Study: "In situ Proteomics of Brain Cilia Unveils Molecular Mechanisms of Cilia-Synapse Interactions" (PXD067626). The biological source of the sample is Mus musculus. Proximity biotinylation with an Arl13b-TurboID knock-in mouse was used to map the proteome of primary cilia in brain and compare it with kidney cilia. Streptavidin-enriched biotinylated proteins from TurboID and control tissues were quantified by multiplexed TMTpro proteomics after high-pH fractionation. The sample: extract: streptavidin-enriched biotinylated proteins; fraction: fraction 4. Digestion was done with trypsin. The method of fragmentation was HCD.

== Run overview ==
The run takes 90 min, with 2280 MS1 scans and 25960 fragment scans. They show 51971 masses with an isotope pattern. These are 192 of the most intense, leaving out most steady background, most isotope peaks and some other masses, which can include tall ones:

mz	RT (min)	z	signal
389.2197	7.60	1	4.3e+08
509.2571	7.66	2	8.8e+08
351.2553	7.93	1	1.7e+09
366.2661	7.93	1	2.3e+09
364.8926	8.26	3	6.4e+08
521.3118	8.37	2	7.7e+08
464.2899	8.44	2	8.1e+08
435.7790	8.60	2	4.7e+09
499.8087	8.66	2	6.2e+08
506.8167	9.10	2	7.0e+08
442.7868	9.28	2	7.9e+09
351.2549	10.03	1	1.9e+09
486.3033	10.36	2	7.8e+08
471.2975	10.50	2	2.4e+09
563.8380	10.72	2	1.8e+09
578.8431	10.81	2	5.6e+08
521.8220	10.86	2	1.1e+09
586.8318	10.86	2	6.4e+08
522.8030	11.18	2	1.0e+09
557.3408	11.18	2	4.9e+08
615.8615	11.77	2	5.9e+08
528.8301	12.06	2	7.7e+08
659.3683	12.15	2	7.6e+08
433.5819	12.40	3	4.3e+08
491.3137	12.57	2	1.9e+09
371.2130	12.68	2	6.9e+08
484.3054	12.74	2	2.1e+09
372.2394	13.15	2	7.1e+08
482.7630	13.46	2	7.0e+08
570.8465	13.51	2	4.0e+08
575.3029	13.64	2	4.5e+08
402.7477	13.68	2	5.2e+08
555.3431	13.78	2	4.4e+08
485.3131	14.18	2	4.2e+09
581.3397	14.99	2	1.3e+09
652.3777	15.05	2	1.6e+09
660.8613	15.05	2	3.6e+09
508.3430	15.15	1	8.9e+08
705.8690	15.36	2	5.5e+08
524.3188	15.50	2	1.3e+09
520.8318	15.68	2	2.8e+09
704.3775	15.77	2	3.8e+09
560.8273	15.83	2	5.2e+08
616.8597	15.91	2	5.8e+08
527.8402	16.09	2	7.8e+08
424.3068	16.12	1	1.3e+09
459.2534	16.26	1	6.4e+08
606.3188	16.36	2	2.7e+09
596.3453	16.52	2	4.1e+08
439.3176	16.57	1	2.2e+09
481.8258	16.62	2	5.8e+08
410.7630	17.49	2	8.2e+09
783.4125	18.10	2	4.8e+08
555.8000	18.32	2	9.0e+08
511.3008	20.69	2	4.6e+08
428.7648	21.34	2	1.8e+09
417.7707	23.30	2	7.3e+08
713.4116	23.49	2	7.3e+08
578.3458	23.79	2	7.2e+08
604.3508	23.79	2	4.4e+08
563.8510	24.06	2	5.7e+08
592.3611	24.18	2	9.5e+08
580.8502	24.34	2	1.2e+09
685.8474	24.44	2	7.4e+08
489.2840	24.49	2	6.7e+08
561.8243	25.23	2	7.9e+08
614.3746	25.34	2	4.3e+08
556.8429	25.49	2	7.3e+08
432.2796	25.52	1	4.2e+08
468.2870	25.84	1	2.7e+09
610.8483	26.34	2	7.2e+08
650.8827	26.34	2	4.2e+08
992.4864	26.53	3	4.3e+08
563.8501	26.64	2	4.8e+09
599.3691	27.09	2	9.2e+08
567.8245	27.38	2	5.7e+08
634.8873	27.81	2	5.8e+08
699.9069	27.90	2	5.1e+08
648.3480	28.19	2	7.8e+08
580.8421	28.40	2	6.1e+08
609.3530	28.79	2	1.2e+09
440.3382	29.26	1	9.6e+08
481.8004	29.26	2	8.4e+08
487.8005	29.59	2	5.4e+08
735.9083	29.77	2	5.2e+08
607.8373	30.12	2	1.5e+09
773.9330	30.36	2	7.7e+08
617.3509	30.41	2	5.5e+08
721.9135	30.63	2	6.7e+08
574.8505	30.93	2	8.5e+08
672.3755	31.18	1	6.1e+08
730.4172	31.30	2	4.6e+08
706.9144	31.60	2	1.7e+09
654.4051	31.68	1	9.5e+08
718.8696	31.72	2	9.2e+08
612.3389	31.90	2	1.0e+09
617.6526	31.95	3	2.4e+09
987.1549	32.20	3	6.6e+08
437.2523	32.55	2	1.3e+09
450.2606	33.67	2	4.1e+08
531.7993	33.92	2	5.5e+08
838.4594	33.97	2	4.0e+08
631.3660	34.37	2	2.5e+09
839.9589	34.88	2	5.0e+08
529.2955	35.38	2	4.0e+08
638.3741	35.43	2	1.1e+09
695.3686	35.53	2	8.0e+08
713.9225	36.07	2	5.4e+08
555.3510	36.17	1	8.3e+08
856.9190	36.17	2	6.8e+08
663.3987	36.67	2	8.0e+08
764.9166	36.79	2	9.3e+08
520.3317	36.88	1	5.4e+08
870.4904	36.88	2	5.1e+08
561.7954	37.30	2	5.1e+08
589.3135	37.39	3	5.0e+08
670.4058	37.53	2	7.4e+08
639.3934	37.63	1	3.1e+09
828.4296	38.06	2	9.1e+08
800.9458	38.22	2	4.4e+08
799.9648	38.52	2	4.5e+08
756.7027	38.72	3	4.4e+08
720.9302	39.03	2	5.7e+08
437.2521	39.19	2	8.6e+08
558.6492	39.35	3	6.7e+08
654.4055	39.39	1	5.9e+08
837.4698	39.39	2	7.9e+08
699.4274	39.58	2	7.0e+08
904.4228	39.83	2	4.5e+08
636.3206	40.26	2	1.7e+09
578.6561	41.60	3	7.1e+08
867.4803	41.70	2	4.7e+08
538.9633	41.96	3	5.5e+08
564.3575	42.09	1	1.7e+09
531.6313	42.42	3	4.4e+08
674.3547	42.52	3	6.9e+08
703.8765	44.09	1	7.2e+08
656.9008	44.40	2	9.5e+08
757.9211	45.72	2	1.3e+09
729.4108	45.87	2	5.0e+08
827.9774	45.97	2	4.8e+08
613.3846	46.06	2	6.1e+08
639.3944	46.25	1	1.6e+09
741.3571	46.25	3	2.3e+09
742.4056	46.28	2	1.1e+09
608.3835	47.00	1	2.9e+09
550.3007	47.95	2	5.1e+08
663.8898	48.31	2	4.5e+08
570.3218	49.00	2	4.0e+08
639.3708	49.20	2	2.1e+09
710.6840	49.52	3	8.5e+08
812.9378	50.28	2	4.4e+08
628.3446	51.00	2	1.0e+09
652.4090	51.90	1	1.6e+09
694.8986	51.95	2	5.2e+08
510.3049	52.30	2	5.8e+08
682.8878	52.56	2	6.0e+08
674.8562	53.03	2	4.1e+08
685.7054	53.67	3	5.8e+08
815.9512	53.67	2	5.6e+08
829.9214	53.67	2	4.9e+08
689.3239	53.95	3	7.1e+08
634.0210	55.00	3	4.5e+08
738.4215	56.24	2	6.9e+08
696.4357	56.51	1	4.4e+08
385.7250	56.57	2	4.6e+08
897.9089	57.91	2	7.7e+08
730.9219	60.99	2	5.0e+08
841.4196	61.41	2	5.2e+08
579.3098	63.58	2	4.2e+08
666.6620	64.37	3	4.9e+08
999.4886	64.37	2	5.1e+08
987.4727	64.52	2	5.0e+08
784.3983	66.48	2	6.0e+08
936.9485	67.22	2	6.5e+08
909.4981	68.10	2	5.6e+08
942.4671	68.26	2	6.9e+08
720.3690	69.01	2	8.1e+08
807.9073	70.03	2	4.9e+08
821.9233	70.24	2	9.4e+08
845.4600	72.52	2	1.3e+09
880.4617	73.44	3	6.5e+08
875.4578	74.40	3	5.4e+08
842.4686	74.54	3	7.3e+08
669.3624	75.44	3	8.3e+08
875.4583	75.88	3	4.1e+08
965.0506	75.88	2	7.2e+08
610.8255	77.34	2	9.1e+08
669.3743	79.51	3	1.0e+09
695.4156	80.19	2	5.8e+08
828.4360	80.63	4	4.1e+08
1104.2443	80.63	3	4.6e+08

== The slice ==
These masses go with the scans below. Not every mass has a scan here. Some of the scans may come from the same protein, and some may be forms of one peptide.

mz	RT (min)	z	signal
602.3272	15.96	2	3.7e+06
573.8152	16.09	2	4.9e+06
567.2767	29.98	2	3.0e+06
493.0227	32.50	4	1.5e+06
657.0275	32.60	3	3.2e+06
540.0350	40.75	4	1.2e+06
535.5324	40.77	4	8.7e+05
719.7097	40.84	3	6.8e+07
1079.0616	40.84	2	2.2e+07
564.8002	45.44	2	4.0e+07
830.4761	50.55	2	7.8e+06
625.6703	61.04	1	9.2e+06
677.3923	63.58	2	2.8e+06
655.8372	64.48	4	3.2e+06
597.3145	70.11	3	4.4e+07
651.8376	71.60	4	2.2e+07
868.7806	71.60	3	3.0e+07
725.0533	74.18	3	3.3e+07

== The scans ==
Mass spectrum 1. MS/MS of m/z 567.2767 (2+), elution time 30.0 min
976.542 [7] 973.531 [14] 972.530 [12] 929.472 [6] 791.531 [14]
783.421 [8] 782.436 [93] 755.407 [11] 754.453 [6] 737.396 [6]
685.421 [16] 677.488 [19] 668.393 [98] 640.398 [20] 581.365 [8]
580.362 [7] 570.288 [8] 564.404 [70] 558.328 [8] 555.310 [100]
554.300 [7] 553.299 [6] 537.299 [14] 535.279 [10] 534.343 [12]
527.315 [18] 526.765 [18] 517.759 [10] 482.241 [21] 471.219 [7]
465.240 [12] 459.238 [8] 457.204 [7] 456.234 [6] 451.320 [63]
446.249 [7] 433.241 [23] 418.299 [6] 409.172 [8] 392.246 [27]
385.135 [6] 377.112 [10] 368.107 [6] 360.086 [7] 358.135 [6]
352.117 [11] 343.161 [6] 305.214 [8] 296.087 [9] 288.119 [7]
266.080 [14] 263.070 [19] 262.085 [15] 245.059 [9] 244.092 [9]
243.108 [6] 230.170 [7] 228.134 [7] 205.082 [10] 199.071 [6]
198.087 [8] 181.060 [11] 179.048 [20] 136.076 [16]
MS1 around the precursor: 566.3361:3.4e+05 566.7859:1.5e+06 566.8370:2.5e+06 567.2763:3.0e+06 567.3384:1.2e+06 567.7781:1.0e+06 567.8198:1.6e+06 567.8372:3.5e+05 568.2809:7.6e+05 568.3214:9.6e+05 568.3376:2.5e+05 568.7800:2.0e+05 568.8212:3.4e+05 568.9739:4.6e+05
Sequence: (+304.21)-SYLNM(+15.99)DA [very likely]
Interpreted peaks:
205.08 y2+
352.12 y3+
392.25 b1+
555.31 b2+
668.39 b3+
782.44 b4+
929.47 b5+
288.12 y3-CH4SO+
537.30 b2-H2O+
527.32 a2+
640.40 a3+
535.28 prec-CH4SO++
377.11 int. NM(+15.99)D
136.08 immonium Y
305.21 tag ion

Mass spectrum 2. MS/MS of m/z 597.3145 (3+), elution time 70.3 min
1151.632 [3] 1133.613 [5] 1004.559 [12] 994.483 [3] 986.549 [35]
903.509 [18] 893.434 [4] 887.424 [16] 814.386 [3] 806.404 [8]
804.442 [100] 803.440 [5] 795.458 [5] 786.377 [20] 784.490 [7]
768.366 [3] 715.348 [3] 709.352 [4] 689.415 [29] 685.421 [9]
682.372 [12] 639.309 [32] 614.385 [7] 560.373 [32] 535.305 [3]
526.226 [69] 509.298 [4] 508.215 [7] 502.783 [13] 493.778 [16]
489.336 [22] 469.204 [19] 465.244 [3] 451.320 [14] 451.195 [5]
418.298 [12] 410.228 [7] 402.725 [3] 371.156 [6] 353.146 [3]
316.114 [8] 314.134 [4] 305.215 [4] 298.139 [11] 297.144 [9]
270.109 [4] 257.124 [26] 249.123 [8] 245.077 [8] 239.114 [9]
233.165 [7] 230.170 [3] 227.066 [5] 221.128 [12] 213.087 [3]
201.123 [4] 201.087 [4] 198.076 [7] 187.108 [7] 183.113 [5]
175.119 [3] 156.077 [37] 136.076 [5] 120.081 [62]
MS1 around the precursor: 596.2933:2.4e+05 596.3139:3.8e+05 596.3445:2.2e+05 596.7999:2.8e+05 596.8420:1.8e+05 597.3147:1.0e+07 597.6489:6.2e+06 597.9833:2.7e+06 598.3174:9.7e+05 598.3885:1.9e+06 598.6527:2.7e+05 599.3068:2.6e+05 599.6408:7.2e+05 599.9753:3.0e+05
Sequence: (+304.21)-LAAEDVTFIGPDTH [near certain]
Interpreted peaks:
156.08 y1+
257.12 y2+
469.20 y4+
526.23 y5+
639.31 y6+
786.38 y7+
887.42 y8+
418.30 b1+
489.34 b2+
560.37 b3+
689.42 b4+
804.44 b5+
903.51 b6+
1004.56 b7+
1151.63 b8+
239.11 y2-H2O+
451.20 y4-H2O+
508.22 y5-H2O+
768.37 y7-H2O+
986.55 b7-H2O+
1133.61 b8-H2O+
183.11 int. VT-H2O
201.09 int. AE
201.12 int. VT
213.09 int. PD
221.13 int. TF-CO
227.07 int. ED-H2O
245.08 int. ED
249.12 int. TF
270.11 int. GPD
314.13 int. PDT
316.11 int. AED
371.16 int. GPDT
120.08 immonium F
305.22 tag ion

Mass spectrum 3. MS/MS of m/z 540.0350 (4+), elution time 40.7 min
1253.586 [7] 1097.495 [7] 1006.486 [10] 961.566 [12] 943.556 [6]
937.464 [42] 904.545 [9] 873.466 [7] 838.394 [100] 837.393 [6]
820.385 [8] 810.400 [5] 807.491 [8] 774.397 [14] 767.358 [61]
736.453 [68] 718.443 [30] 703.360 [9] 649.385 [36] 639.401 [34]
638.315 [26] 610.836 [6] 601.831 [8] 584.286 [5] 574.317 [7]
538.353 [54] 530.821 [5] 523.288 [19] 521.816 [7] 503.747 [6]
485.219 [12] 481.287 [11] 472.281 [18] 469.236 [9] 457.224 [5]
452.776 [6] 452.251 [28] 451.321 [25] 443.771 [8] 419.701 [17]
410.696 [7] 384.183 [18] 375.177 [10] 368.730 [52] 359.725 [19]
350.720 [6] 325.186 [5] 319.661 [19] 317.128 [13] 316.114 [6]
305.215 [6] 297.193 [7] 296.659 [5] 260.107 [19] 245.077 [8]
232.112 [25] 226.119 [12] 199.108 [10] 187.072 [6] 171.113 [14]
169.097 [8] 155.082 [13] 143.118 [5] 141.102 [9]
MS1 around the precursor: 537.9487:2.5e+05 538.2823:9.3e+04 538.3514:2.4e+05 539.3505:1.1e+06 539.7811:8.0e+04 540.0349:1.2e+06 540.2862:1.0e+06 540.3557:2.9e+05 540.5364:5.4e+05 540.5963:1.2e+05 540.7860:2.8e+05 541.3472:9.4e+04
Sequence: (+304.21)-M(+15.99)ADEAVC(+57.02)VGPAPTSK(+304.21) [near certain]
Interpreted peaks:
451.32 y1+
538.35 y2+
639.40 y3+
736.45 y4+
368.73 y4++
807.49 y5+
904.55 y6+
452.78 y6++
961.57 y7+
481.29 y7++
530.82 y8++
610.84 y9++
452.25 b1+
523.29 b2+
638.32 b3+
767.36 b4+
838.39 b5+
937.46 b6+
1097.50 b7+
1253.59 b9+
718.44 y4-H2O+
359.73 y4-H2O++
443.77 y6-H2O++
943.56 y7-H2O+
472.28 y7-H2O++
521.82 y8-H2O++
601.83 y9-H2O++
574.32 b3-CH4SO+
703.36 b4-CH4SO+
774.40 b5-CH4SO+
820.39 b5-H2O+
873.47 b6-CH4SO+
810.40 a5+
141.10 int. PA-CO
143.12 int. AV-CO
155.08 int. GP
169.10 int. PA
171.11 int. AV
187.07 int. AD
199.11 int. PT
226.12 int. GPA
232.11 int. VC(+57.02)-CO
245.08 int. DE
260.11 int. VC(+57.02)
316.11 int. ADE
317.13 int. C(+57.02)VG
325.19 int. VGPA
305.22 tag ion

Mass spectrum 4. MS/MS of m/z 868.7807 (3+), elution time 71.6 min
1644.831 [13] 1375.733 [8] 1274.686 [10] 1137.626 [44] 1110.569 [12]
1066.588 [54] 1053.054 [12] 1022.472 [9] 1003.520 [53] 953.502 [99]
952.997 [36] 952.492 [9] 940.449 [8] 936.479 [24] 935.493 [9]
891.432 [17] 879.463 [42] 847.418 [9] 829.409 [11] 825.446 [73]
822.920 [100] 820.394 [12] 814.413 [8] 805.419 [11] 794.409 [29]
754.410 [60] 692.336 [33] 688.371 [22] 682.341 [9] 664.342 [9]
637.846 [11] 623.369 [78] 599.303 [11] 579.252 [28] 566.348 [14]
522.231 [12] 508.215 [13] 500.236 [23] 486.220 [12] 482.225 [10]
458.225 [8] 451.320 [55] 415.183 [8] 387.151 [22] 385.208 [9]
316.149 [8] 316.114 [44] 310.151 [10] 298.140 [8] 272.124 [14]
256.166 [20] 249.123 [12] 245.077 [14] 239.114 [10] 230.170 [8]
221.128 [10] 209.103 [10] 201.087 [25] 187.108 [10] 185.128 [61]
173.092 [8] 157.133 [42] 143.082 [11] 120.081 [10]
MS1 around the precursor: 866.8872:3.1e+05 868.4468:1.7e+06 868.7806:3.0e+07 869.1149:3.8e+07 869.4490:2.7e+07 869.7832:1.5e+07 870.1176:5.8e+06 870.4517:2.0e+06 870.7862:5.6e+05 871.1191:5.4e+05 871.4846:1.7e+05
Sequence: LAAEDVTFIGPDTHAIQAMGDK(+304.21) [near certain]
Interpreted peaks:
451.32 y1+
566.35 y2+
623.37 y3+
754.41 y4+
825.45 y5+
953.50 y6+
1066.59 y7+
1137.63 y8+
1274.69 y9+
637.85 y9++
1375.73 y10+
688.37 y10++
794.41 y12++
1644.83 y13+
822.92 y13++
879.46 y14++
953.00 y15++
1003.52 y16++
1053.05 y17++
1110.57 y18++
185.13 b2+
256.17 b3+
385.21 b4+
500.24 b5+
599.30 b6+
847.42 b8+
935.49 y6-H2O+
936.48 y6-NH3+
814.41 y13-NH3++
482.23 b5-H2O+
682.34 b7-H2O+
829.41 b8-H2O+
157.13 a2+
143.08 int. AA
173.09 int. AE-CO
201.09 int. AE
209.10 int. HA
221.13 int. TF-CO
239.11 int. TH
245.08 int. ED
249.12 int. TF
272.12 int. AAE
298.14 int. DVT-H2O
310.15 int. THA
316.11 int. AED
316.15 int. DVT
387.15 int. AAED
415.18 int. AEDV
522.23 int. PDTHA
120.08 immonium F

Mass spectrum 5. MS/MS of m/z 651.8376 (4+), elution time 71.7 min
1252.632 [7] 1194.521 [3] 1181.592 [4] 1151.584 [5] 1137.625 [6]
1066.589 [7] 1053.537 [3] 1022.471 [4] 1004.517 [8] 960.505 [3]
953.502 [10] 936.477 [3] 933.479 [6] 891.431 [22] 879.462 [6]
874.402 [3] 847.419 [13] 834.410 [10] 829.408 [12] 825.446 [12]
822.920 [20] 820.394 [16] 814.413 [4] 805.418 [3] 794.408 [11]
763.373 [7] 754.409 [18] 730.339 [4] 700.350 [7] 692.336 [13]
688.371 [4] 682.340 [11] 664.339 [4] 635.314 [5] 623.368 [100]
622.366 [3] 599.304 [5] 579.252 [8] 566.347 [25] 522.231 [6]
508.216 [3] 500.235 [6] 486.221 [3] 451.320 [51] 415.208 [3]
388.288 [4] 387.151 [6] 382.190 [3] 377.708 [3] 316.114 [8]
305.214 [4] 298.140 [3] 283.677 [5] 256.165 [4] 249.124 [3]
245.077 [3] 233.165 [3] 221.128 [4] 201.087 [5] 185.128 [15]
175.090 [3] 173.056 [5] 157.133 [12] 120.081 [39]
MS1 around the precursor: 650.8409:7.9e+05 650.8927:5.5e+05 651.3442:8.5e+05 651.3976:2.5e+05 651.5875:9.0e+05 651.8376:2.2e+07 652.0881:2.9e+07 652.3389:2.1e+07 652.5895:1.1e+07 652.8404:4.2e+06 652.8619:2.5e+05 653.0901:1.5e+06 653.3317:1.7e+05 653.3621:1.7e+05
Same neutral mass as scan 4, at another charge and at about the same time. The peaks in common include that scan's y5+, y6+, y7+, y8+, y10++, y12++, y13++ and y14++.
Sequence: LAAEDVTFIGPDTHAIQAMGDK(+304.21) [near certain]
Interpreted peaks:
451.32 y1+
566.35 y2+
283.68 y2++
623.37 y3+
754.41 y4+
377.71 y4++
825.45 y5+
953.50 y6+
1066.59 y7+
1137.63 y8+
688.37 y10++
794.41 y12++
822.92 y13++
879.46 y14++
185.13 b2+
256.17 b3+
500.24 b5+
599.30 b6+
700.35 b7+
847.42 b8+
960.51 b9+
936.48 y6-NH3+
814.41 y13-NH3++
682.34 b7-H2O+
829.41 b8-H2O+
157.13 a2+
173.06 int. GD
201.09 int. AE
221.13 int. TF-CO
245.08 int. ED
249.12 int. TF
316.11 int. AED
387.15 int. AAED
522.23 int. PDTHA
635.31 int. PDTHAI
120.08 immonium F
305.21 tag ion

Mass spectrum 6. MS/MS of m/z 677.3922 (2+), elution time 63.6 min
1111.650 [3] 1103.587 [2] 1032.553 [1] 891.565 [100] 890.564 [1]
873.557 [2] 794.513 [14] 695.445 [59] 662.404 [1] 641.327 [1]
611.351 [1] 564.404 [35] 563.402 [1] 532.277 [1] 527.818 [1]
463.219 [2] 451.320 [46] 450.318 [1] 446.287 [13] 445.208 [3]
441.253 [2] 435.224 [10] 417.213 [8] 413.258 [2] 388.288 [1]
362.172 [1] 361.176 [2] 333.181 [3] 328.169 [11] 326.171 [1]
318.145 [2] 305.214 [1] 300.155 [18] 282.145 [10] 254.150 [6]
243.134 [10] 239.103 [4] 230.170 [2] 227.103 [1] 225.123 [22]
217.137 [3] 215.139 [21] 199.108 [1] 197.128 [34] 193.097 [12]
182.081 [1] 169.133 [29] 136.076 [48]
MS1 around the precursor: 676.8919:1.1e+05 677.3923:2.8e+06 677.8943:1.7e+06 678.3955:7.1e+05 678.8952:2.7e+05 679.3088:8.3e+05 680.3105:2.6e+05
Sequence: EIGYPVMIK(+304.21) [near certain]
Interpreted peaks:
451.32 y1+
564.40 y2+
695.45 y3+
794.51 y4+
891.57 y5+
446.29 y5++
527.82 y6++
1111.65 y7+
243.13 b2+
300.16 b3+
463.22 b4+
225.12 b2-H2O+
282.15 b3-H2O+
445.21 b4-H2O+
641.33 b6-H2O+
215.14 a2+
435.22 a4+
169.13 int. PV-CO
197.13 int. PV
318.15 int. GYP
328.17 int. PVM
417.21 int. GYPV
441.25 int. PVMI
136.08 immonium Y
305.21 tag ion

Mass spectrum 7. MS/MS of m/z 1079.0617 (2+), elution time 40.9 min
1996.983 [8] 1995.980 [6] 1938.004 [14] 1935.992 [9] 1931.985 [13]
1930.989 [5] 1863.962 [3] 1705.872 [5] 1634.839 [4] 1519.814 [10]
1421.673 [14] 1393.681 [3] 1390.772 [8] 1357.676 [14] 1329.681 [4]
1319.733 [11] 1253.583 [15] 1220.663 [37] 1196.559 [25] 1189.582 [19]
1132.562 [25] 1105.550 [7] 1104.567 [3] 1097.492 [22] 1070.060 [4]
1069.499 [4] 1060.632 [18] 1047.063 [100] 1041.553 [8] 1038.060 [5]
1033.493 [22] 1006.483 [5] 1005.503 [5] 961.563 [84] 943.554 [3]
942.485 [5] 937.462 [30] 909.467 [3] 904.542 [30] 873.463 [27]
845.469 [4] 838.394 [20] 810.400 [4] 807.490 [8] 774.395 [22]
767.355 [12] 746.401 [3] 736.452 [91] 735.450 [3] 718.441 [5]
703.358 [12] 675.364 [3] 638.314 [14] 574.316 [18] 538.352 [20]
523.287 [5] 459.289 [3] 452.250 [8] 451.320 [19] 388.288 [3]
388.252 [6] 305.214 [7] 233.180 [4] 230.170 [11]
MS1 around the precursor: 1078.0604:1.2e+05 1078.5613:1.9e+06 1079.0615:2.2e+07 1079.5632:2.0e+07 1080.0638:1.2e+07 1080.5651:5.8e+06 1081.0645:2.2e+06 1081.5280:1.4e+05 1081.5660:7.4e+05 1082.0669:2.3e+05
Same neutral mass as scan 3, at another charge and at about the same time. Recurring here: scan 3's b7+, b9+, y1+, y2+, y4+, y5+, y6+ and y7+.
Sequence: (+304.21)-M(+15.99)ADEAVC(+57.02)VGPAPTSK(+304.21) [near certain]
Interpreted peaks:
451.32 y1+
538.35 y2+
736.45 y4+
807.49 y5+
904.54 y6+
961.56 y7+
1060.63 y8+
1220.66 y9+
1319.73 y10+
1390.77 y11+
1519.81 y12+
1634.84 y13+
1705.87 y14+
452.25 b1+
523.29 b2+
638.31 b3+
767.36 b4+
838.39 b5+
937.46 b6+
1097.49 b7+
1196.56 b8+
1253.58 b9+
1421.67 b11+
718.44 y4-H2O+
943.55 y7-H2O+
459.29 b2-CH4SO+
574.32 b3-CH4SO+
703.36 b4-CH4SO+
774.40 b5-CH4SO+
873.46 b6-CH4SO+
1033.49 b7-CH4SO+
1132.56 b8-CH4SO+
1189.58 b9-CH4SO+
1357.68 b11-CH4SO+
810.40 a5+
909.47 a6+
1069.50 a7+
1393.68 a11+
1047.06 prec-CH4SO++
1070.06 prec-H2O++
305.21 tag ion

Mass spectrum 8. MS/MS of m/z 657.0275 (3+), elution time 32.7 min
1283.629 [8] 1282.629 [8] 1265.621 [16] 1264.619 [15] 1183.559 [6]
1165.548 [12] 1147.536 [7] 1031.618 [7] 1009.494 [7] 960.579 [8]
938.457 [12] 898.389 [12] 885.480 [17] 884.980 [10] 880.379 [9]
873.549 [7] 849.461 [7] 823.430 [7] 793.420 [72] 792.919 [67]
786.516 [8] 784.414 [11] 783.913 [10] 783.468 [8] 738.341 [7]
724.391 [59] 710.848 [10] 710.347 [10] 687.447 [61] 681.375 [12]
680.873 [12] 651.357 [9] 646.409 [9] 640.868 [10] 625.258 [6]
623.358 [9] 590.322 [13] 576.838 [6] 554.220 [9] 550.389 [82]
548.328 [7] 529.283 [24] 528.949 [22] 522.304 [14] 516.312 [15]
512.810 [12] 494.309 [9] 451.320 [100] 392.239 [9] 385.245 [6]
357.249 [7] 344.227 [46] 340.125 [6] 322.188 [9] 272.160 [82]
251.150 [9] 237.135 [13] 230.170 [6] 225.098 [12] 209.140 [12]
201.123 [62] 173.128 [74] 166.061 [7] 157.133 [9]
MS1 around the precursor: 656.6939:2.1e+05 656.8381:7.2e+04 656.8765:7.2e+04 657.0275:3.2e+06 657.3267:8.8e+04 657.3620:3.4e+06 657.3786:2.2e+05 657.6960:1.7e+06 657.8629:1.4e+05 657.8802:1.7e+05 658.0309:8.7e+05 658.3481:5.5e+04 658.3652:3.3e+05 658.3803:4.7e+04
Sequence: TVAIHSDVDASSVHVK(+304.21) [near certain]
Interpreted peaks:
451.32 y1+
550.39 y2+
687.45 y3+
344.23 y3++
786.52 y4+
873.55 y5+
960.58 y6+
1031.62 y7+
516.31 y7++
623.36 y9++
680.87 y10++
724.39 y11++
792.92 y12++
849.46 y13++
884.98 y14++
590.32 y14+++
201.12 b2+
272.16 b3+
385.25 b4+
522.30 b5+
823.43 b8+
938.46 b9+
1009.49 b10+
1183.56 b12+
1282.63 b13+
710.35 b14++
783.91 y12-H2O++
1165.55 b12-H2O+
1264.62 b13-H2O+
173.13 a2+
357.25 a4+
494.31 a5+
651.36 prec-NH3+++
209.14 int. VH-CO
225.10 int. HS
237.14 int. VH
251.15 int. IH
322.19 int. AIH
340.13 int. HSD
681.38 y10++ M+1
710.85 b14++ M+1
784.41 y12-H2O++ M+1
793.42 y12++ M+1
885.48 y14++ M+1
1265.62 b13-H2O+ M+1
1283.63 b13+ M+1

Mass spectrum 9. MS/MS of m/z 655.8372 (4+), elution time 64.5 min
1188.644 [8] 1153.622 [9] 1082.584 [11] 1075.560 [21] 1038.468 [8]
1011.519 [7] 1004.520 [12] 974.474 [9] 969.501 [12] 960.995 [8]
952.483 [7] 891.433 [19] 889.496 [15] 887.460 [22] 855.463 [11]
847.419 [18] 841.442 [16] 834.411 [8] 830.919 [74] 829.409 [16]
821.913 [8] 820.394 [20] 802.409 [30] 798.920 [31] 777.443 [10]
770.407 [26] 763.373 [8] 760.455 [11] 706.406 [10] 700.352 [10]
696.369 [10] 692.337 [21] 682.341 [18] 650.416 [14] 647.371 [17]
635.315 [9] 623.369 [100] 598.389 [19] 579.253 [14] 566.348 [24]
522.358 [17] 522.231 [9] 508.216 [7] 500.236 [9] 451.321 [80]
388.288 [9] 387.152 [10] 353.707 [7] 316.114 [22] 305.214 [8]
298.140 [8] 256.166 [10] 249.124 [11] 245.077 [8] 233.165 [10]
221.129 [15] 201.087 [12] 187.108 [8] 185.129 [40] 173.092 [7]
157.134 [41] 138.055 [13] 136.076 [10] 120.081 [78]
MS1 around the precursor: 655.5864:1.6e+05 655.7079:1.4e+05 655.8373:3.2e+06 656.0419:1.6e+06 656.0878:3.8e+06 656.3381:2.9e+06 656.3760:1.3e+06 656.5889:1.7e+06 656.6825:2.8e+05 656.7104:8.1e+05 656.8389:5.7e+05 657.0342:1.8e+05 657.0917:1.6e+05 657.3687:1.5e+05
Relative to scan 5, this peptide measures about 16.00 Da heavier. Shared peaks include that scan's b2+, b3+, b5+, b7+, b8+, y1+, y2+ and y3+. Moved by the same mass: scan 5's y4+ to 770.41, y5+ to 841.44, y6+ to 969.50, y7+ to 1082.58, y8+ to 1153.62.
Sequence: LAAEDVTFIGPDTHAIQAM(+15.99)GDK(+304.21) [near certain]
Interpreted peaks:
451.32 y1+
566.35 y2+
623.37 y3+
770.41 y4+
841.44 y5+
969.50 y6+
1082.58 y7+
1153.62 y8+
696.37 y10++
802.41 y12++
830.92 y13++
887.46 y14++
961.00 y15++
1011.52 y16++
185.13 b2+
256.17 b3+
500.24 b5+
700.35 b7+
847.42 b8+
706.41 y4-CH4SO+
777.44 y5-CH4SO+
798.92 y13-CH4SO++
821.91 y13-H2O++
855.46 y14-CH4SO++
682.34 b7-H2O+
829.41 b8-H2O+
157.13 a2+
173.09 int. AE-CO
201.09 int. AE
221.13 int. TF-CO
245.08 int. ED
249.12 int. TF
316.11 int. AED
387.15 int. AAED
522.23 int. PDTHA
635.32 int. PDTHAI
120.08 immonium F
305.21 tag ion

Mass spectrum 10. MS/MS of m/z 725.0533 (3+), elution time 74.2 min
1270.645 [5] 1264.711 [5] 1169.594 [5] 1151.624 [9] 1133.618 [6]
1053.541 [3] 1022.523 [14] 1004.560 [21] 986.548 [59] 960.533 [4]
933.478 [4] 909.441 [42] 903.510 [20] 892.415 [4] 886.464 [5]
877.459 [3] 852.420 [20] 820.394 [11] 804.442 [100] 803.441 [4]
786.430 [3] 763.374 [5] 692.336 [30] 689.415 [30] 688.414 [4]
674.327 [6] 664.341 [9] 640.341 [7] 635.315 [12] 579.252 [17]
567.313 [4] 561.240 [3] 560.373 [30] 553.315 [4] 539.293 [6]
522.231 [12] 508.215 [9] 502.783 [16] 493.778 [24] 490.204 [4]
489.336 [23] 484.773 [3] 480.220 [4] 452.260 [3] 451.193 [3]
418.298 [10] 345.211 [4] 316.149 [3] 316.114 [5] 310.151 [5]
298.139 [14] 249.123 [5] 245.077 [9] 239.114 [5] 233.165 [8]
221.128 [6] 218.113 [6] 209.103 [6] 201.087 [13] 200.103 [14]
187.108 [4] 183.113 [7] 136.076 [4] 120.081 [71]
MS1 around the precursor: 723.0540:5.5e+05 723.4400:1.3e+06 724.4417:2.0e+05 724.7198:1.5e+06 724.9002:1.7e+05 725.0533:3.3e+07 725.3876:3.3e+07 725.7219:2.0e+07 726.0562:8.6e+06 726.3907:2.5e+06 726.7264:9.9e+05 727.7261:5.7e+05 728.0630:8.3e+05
Compared with scan 2, this peptide measures about 383.22 Da heavier. The peaks in common include scan 2's b1+, b2+, b3+, b4+, b5+, b6+, b7+ and b8+. Shifted by that mass: scan 2's y1+ to 539.29 (y5+ here), y2+ to 640.34 (y6+ here), y4+ to 852.42 (y8+ here), y5+ to 909.44 (y9+ here), y6+ to 1022.52 (y10+ here).
Sequence: (+304.21)-LAAEDVTFIGPDTHAIQA [near certain]
Interpreted peaks:
218.11 y2+
539.29 y5+
640.34 y6+
852.42 y8+
909.44 y9+
1022.52 y10+
1169.59 y11+
1270.65 y12+
418.30 b1+
489.34 b2+
560.37 b3+
689.42 b4+
804.44 b5+
903.51 b6+
1004.56 b7+
1151.62 b8+
1264.71 b9+
886.46 b14++
200.10 y2-H2O+
201.09 y2-NH3+
892.42 y9-NH3+
786.43 b5-H2O+
986.55 b7-H2O+
1133.62 b8-H2O+
877.46 b14-H2O++
209.10 int. HA
221.13 int. TF-CO
239.11 int. TH
245.08 int. ED
249.12 int. TF
298.14 int. DVT-H2O
310.15 int. THA
316.11 int. AED
316.15 int. DVT
451.19 int. PDTH
522.23 int. PDTHA
635.32 int. PDTHAI
120.08 immonium F

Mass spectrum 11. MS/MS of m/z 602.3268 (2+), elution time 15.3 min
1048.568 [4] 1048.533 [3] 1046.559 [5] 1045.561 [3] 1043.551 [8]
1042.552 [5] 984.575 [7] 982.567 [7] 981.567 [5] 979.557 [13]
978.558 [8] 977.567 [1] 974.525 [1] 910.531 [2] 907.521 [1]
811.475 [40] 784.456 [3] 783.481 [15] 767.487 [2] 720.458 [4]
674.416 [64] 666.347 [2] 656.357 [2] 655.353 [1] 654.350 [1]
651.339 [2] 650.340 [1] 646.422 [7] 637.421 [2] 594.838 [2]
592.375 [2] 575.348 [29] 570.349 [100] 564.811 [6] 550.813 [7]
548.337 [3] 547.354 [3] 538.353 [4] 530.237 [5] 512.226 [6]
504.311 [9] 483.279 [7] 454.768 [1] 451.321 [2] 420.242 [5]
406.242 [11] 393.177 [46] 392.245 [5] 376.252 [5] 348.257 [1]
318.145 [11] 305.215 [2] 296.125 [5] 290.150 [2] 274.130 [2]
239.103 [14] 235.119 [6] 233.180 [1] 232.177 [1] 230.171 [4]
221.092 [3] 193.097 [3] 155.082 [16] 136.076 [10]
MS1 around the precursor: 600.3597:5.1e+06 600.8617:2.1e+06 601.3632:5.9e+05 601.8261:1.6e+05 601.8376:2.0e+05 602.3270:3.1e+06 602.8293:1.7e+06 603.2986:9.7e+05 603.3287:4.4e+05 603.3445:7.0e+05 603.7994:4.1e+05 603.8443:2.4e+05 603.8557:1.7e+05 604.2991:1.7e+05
Sequence: (+304.21)-AQAVHPGYG [near certain]
Interpreted peaks:
239.10 y2+
296.13 y3+
393.18 y4+
530.24 y5+
376.25 b1+
504.31 b2+
575.35 b3+
674.42 b4+
811.48 b5+
406.24 b5++
454.77 b6++
483.28 b7++
564.81 b8++
221.09 y2-H2O+
348.26 a1+
547.35 a3+
646.42 a4+
783.48 a5+
155.08 int. PG
235.12 int. HP
318.15 int. PGY
136.08 immonium Y
305.22 tag ion

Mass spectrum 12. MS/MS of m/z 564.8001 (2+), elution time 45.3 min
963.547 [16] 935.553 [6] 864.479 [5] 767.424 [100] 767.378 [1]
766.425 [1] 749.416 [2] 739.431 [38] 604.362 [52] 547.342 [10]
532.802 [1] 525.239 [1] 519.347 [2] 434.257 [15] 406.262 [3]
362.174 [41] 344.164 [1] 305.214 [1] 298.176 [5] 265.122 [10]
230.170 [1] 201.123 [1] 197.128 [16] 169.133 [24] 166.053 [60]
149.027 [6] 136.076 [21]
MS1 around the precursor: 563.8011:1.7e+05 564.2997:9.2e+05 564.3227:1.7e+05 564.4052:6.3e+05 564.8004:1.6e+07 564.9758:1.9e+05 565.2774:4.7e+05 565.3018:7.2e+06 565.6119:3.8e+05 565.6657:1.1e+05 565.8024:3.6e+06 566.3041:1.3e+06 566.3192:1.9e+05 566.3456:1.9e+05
Sequence: (+304.21)-EIGYPVM(+15.99) [near certain]
Interpreted peaks:
166.05 y1+
265.12 y2+
362.17 y3+
525.24 y4+
434.26 b1+
547.34 b2+
604.36 b3+
767.42 b4+
864.48 b5+
963.55 b6+
201.12 y2-CH4SO+
298.18 y3-CH4SO+
344.16 y3-H2O+
749.42 b4-H2O+
406.26 a1+
519.35 a2+
739.43 a4+
935.55 a6+
532.80 prec-CH4SO++
169.13 int. PV-CO
197.13 int. PV
136.08 immonium Y
305.21 tag ion

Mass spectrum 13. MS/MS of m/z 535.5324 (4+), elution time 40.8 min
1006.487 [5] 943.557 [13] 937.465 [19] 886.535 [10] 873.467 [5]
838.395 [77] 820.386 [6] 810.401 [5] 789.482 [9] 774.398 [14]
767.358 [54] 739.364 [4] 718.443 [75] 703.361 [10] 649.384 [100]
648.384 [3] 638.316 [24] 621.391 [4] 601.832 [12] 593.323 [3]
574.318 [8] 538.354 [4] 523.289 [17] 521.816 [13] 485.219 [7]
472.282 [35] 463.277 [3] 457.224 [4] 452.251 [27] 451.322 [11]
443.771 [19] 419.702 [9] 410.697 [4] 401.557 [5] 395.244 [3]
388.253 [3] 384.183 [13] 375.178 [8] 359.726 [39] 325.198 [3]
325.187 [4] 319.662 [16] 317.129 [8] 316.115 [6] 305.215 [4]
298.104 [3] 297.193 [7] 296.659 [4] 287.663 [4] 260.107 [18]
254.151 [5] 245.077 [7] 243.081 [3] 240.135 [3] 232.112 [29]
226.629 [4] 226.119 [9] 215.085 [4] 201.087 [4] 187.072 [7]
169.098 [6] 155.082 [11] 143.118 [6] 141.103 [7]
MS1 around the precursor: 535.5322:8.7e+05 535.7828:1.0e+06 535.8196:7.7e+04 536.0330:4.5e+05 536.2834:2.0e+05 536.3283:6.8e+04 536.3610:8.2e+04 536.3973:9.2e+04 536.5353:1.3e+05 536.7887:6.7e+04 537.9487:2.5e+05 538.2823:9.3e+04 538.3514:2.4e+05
Against scan 7, this peptide measures about 18.01 Da lighter. The peaks in common include scan 7's b1+, b2+, b3+, b4+, b5+, b6+, y1+ and y2+. Shifted by that mass: that scan's y4+ to 718.44, y5+ to 789.48, y6+ to 886.54, y7+ to 943.56.
Sequence: (+304.21)-M(+15.99)ADEAVC(+57.02)VGPAPT(-18.01)SK(+304.21) [very likely]
Interpreted peaks:
451.32 y1+
538.35 y2+
621.39 y3+
718.44 y4+
359.73 y4++
789.48 y5+
395.24 y5++
886.54 y6+
443.77 y6++
943.56 y7+
472.28 y7++
521.82 y8++
601.83 y9++
452.25 b1+
523.29 b2+
638.32 b3+
767.36 b4+
838.40 b5+
937.47 b6+
463.28 y7-H2O++
593.32 y9-NH3++
574.32 b3-CH4SO+
703.36 b4-CH4SO+
774.40 b5-CH4SO+
820.39 b5-H2O+
873.47 b6-CH4SO+
739.36 a4+
810.40 a5+
141.10 int. PA-CO
155.08 int. GP
169.10 int. PA
187.07 int. AD
201.09 int. EA
226.12 int. GPA
232.11 int. VC(+57.02)-CO
245.08 int. DE
254.15 int. VGP
260.11 int. VC(+57.02)
298.10 int. ADE-H2O
316.12 int. ADE
317.13 int. C(+57.02)VG
325.19 int. VGPA
305.22 tag ion

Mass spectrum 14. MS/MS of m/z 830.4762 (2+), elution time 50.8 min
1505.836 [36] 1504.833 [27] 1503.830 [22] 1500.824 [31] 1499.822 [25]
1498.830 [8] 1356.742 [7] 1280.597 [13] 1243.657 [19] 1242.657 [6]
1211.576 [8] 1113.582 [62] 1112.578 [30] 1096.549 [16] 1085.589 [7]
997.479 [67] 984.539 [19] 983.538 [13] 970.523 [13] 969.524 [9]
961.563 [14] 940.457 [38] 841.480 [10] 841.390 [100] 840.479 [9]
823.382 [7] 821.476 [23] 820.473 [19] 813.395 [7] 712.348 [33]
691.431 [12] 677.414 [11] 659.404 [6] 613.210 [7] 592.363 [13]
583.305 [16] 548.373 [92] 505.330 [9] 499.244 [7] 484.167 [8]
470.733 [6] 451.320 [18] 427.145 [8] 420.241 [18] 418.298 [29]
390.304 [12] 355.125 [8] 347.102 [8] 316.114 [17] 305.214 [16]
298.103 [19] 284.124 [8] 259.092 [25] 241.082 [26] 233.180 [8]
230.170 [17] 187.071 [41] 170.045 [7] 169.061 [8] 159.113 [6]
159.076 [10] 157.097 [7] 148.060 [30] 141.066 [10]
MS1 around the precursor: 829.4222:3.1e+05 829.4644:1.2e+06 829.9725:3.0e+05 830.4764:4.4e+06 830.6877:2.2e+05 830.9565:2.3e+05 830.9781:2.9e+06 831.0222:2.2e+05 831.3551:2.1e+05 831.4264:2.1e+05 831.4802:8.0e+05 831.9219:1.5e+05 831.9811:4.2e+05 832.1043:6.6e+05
Sequence: (+304.21)-LSSVEYEPK(+304.21) [near certain]
Interpreted peaks:
451.32 y1+
548.37 y2+
677.41 y3+
840.48 y4+
969.52 y5+
1242.66 y8+
418.30 b1+
505.33 b2+
592.36 b3+
691.43 b4+
820.47 b5+
983.54 b6+
1112.58 b7+
659.40 y3-H2O+
390.30 a1+
821.48 prec-H2O++
305.21 tag ion

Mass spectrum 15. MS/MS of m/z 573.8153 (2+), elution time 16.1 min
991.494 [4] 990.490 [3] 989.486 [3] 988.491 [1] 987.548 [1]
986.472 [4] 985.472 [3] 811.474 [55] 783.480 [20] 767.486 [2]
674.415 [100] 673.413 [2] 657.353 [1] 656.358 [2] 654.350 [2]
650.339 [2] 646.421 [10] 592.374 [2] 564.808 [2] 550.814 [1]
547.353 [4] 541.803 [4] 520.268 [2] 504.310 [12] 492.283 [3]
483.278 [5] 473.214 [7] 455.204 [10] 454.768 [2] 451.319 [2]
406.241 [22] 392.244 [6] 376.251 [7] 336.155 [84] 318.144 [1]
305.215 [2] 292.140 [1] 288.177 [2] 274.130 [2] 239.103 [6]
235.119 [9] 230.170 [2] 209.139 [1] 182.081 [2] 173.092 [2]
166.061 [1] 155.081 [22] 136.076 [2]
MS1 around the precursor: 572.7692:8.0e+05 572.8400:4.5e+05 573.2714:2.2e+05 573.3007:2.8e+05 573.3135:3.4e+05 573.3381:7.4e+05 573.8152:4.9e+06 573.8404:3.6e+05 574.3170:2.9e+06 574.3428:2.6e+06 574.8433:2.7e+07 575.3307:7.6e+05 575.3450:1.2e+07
Compared with scan 11, the neutral mass is about 57.02 Da lighter. Shared peaks include that scan's b1+, b2+, b4+, b5+, b5++, b6++ and b7++. Moved by the same mass: scan 11's y2+ to 182.08 (y1+ here), y3+ to 239.10 (y2+ here), y4+ to 336.16 (y3+ here), y5+ to 473.21 (y4+ here).
Sequence: (+304.21)-AQAVHPGY [near certain]
Interpreted peaks:
182.08 y1+
239.10 y2+
336.16 y3+
473.21 y4+
376.25 b1+
504.31 b2+
674.42 b4+
811.47 b5+
406.24 b5++
454.77 b6++
483.28 b7++
318.14 y3-H2O+
455.20 y4-H2O+
547.35 a3+
646.42 a4+
783.48 a5+
564.81 prec-H2O++
155.08 int. PG
235.12 int. HP
292.14 int. HPG
136.08 immonium Y
305.22 tag ion

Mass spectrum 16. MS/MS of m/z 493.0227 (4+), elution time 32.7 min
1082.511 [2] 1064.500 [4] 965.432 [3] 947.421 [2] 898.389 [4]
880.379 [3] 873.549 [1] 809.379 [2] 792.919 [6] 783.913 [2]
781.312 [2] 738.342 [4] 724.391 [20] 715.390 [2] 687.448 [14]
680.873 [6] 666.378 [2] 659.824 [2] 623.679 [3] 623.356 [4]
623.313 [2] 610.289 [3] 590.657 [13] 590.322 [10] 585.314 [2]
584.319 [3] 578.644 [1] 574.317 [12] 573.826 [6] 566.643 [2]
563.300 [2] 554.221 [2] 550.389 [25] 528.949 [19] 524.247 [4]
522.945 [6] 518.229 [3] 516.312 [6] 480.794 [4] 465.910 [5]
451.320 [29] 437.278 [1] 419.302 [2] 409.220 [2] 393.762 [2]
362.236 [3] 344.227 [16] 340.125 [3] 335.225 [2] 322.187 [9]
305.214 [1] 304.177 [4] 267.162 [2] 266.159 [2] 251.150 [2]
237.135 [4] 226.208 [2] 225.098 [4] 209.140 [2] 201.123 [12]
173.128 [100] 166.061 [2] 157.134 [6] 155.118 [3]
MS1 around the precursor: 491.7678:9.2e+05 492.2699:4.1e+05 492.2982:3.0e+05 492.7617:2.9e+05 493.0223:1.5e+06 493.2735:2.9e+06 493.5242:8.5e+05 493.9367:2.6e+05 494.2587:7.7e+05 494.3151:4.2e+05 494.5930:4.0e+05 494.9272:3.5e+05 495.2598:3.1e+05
The same neutral mass as scan 8, in a different charge state and at about the same time. Shared peaks include that scan's y3++, y5+, y7++, y9++, y10++, y11++, y12++ and y14+++.
Sequence: TVAIHSDVDASSVHVK(+304.21) [near certain]
Interpreted peaks:
451.32 y1+
550.39 y2+
687.45 y3+
344.23 y3++
393.76 y4++
873.55 y5+
437.28 y5++
480.79 y6++
516.31 y7++
573.83 y8++
623.36 y9++
680.87 y10++
724.39 y11++
792.92 y12++
528.95 y12+++
566.64 y13+++
590.32 y14+++
201.12 b2+
715.39 y11-H2O++
783.91 y12-H2O++
173.13 a2+
209.14 int. VH-CO
225.10 int. HS
237.14 int. VH
251.15 int. IH
322.19 int. AIH
340.13 int. HSD
409.22 int. AIHS
305.21 tag ion
590.66 y14+++ M+1

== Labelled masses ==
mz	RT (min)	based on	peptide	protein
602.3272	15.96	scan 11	(+304.21)-AQAVHPGYG	Pcca
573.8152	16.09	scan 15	(+304.21)-AQAVHPGY	Pcca
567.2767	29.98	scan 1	(+304.21)-SYLNM(+15.99)DA	Pcca
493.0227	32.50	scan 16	TVAIHSDVDASSVHVK(+304.21)	Pcca
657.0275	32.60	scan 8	TVAIHSDVDASSVHVK(+304.21)	Pcca
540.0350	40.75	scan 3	(+304.21)-M(+15.99)ADEAVC(+57.02)VGPAPTSK(+304.21)	Pcca
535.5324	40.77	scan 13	(+304.21)-M(+15.99)ADEAVC(+57.02)VGPAPT(-18.01)SK(+304.21)	Pcca
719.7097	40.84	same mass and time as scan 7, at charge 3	(+304.21)-M(+15.99)ADEAVC(+57.02)VGPAPTSK(+304.21)	Pcca
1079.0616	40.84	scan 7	(+304.21)-M(+15.99)ADEAVC(+57.02)VGPAPTSK(+304.21)	Pcca
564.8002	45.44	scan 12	(+304.21)-EIGYPVM(+15.99)	Pcca
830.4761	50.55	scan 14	(+304.21)-LSSVEYEPK(+304.21)	Pcca
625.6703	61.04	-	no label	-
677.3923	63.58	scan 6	EIGYPVMIK(+304.21)	Pcca
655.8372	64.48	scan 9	LAAEDVTFIGPDTHAIQAM(+15.99)GDK(+304.21)	Pcca
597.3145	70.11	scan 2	(+304.21)-LAAEDVTFIGPDTH	Pcca
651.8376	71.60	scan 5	LAAEDVTFIGPDTHAIQAMGDK(+304.21)	Pcca
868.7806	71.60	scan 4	LAAEDVTFIGPDTHAIQAMGDK(+304.21)	Pcca
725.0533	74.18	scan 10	(+304.21)-LAAEDVTFIGPDTHAIQA	Pcca

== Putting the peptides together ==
- Scans 1, 2, 3, 4, 5, 6, 7, 8, 9, 10, 11, 12, 13, 14, 15 and 16: 11 peptides of Propionyl-CoA carboxylase alpha chain, mitochondrial (Pcca, Q91ZA3). These scans cover residues 47-55, 85-122, 132-140, 152-173 and 207-215 of its 724 residues.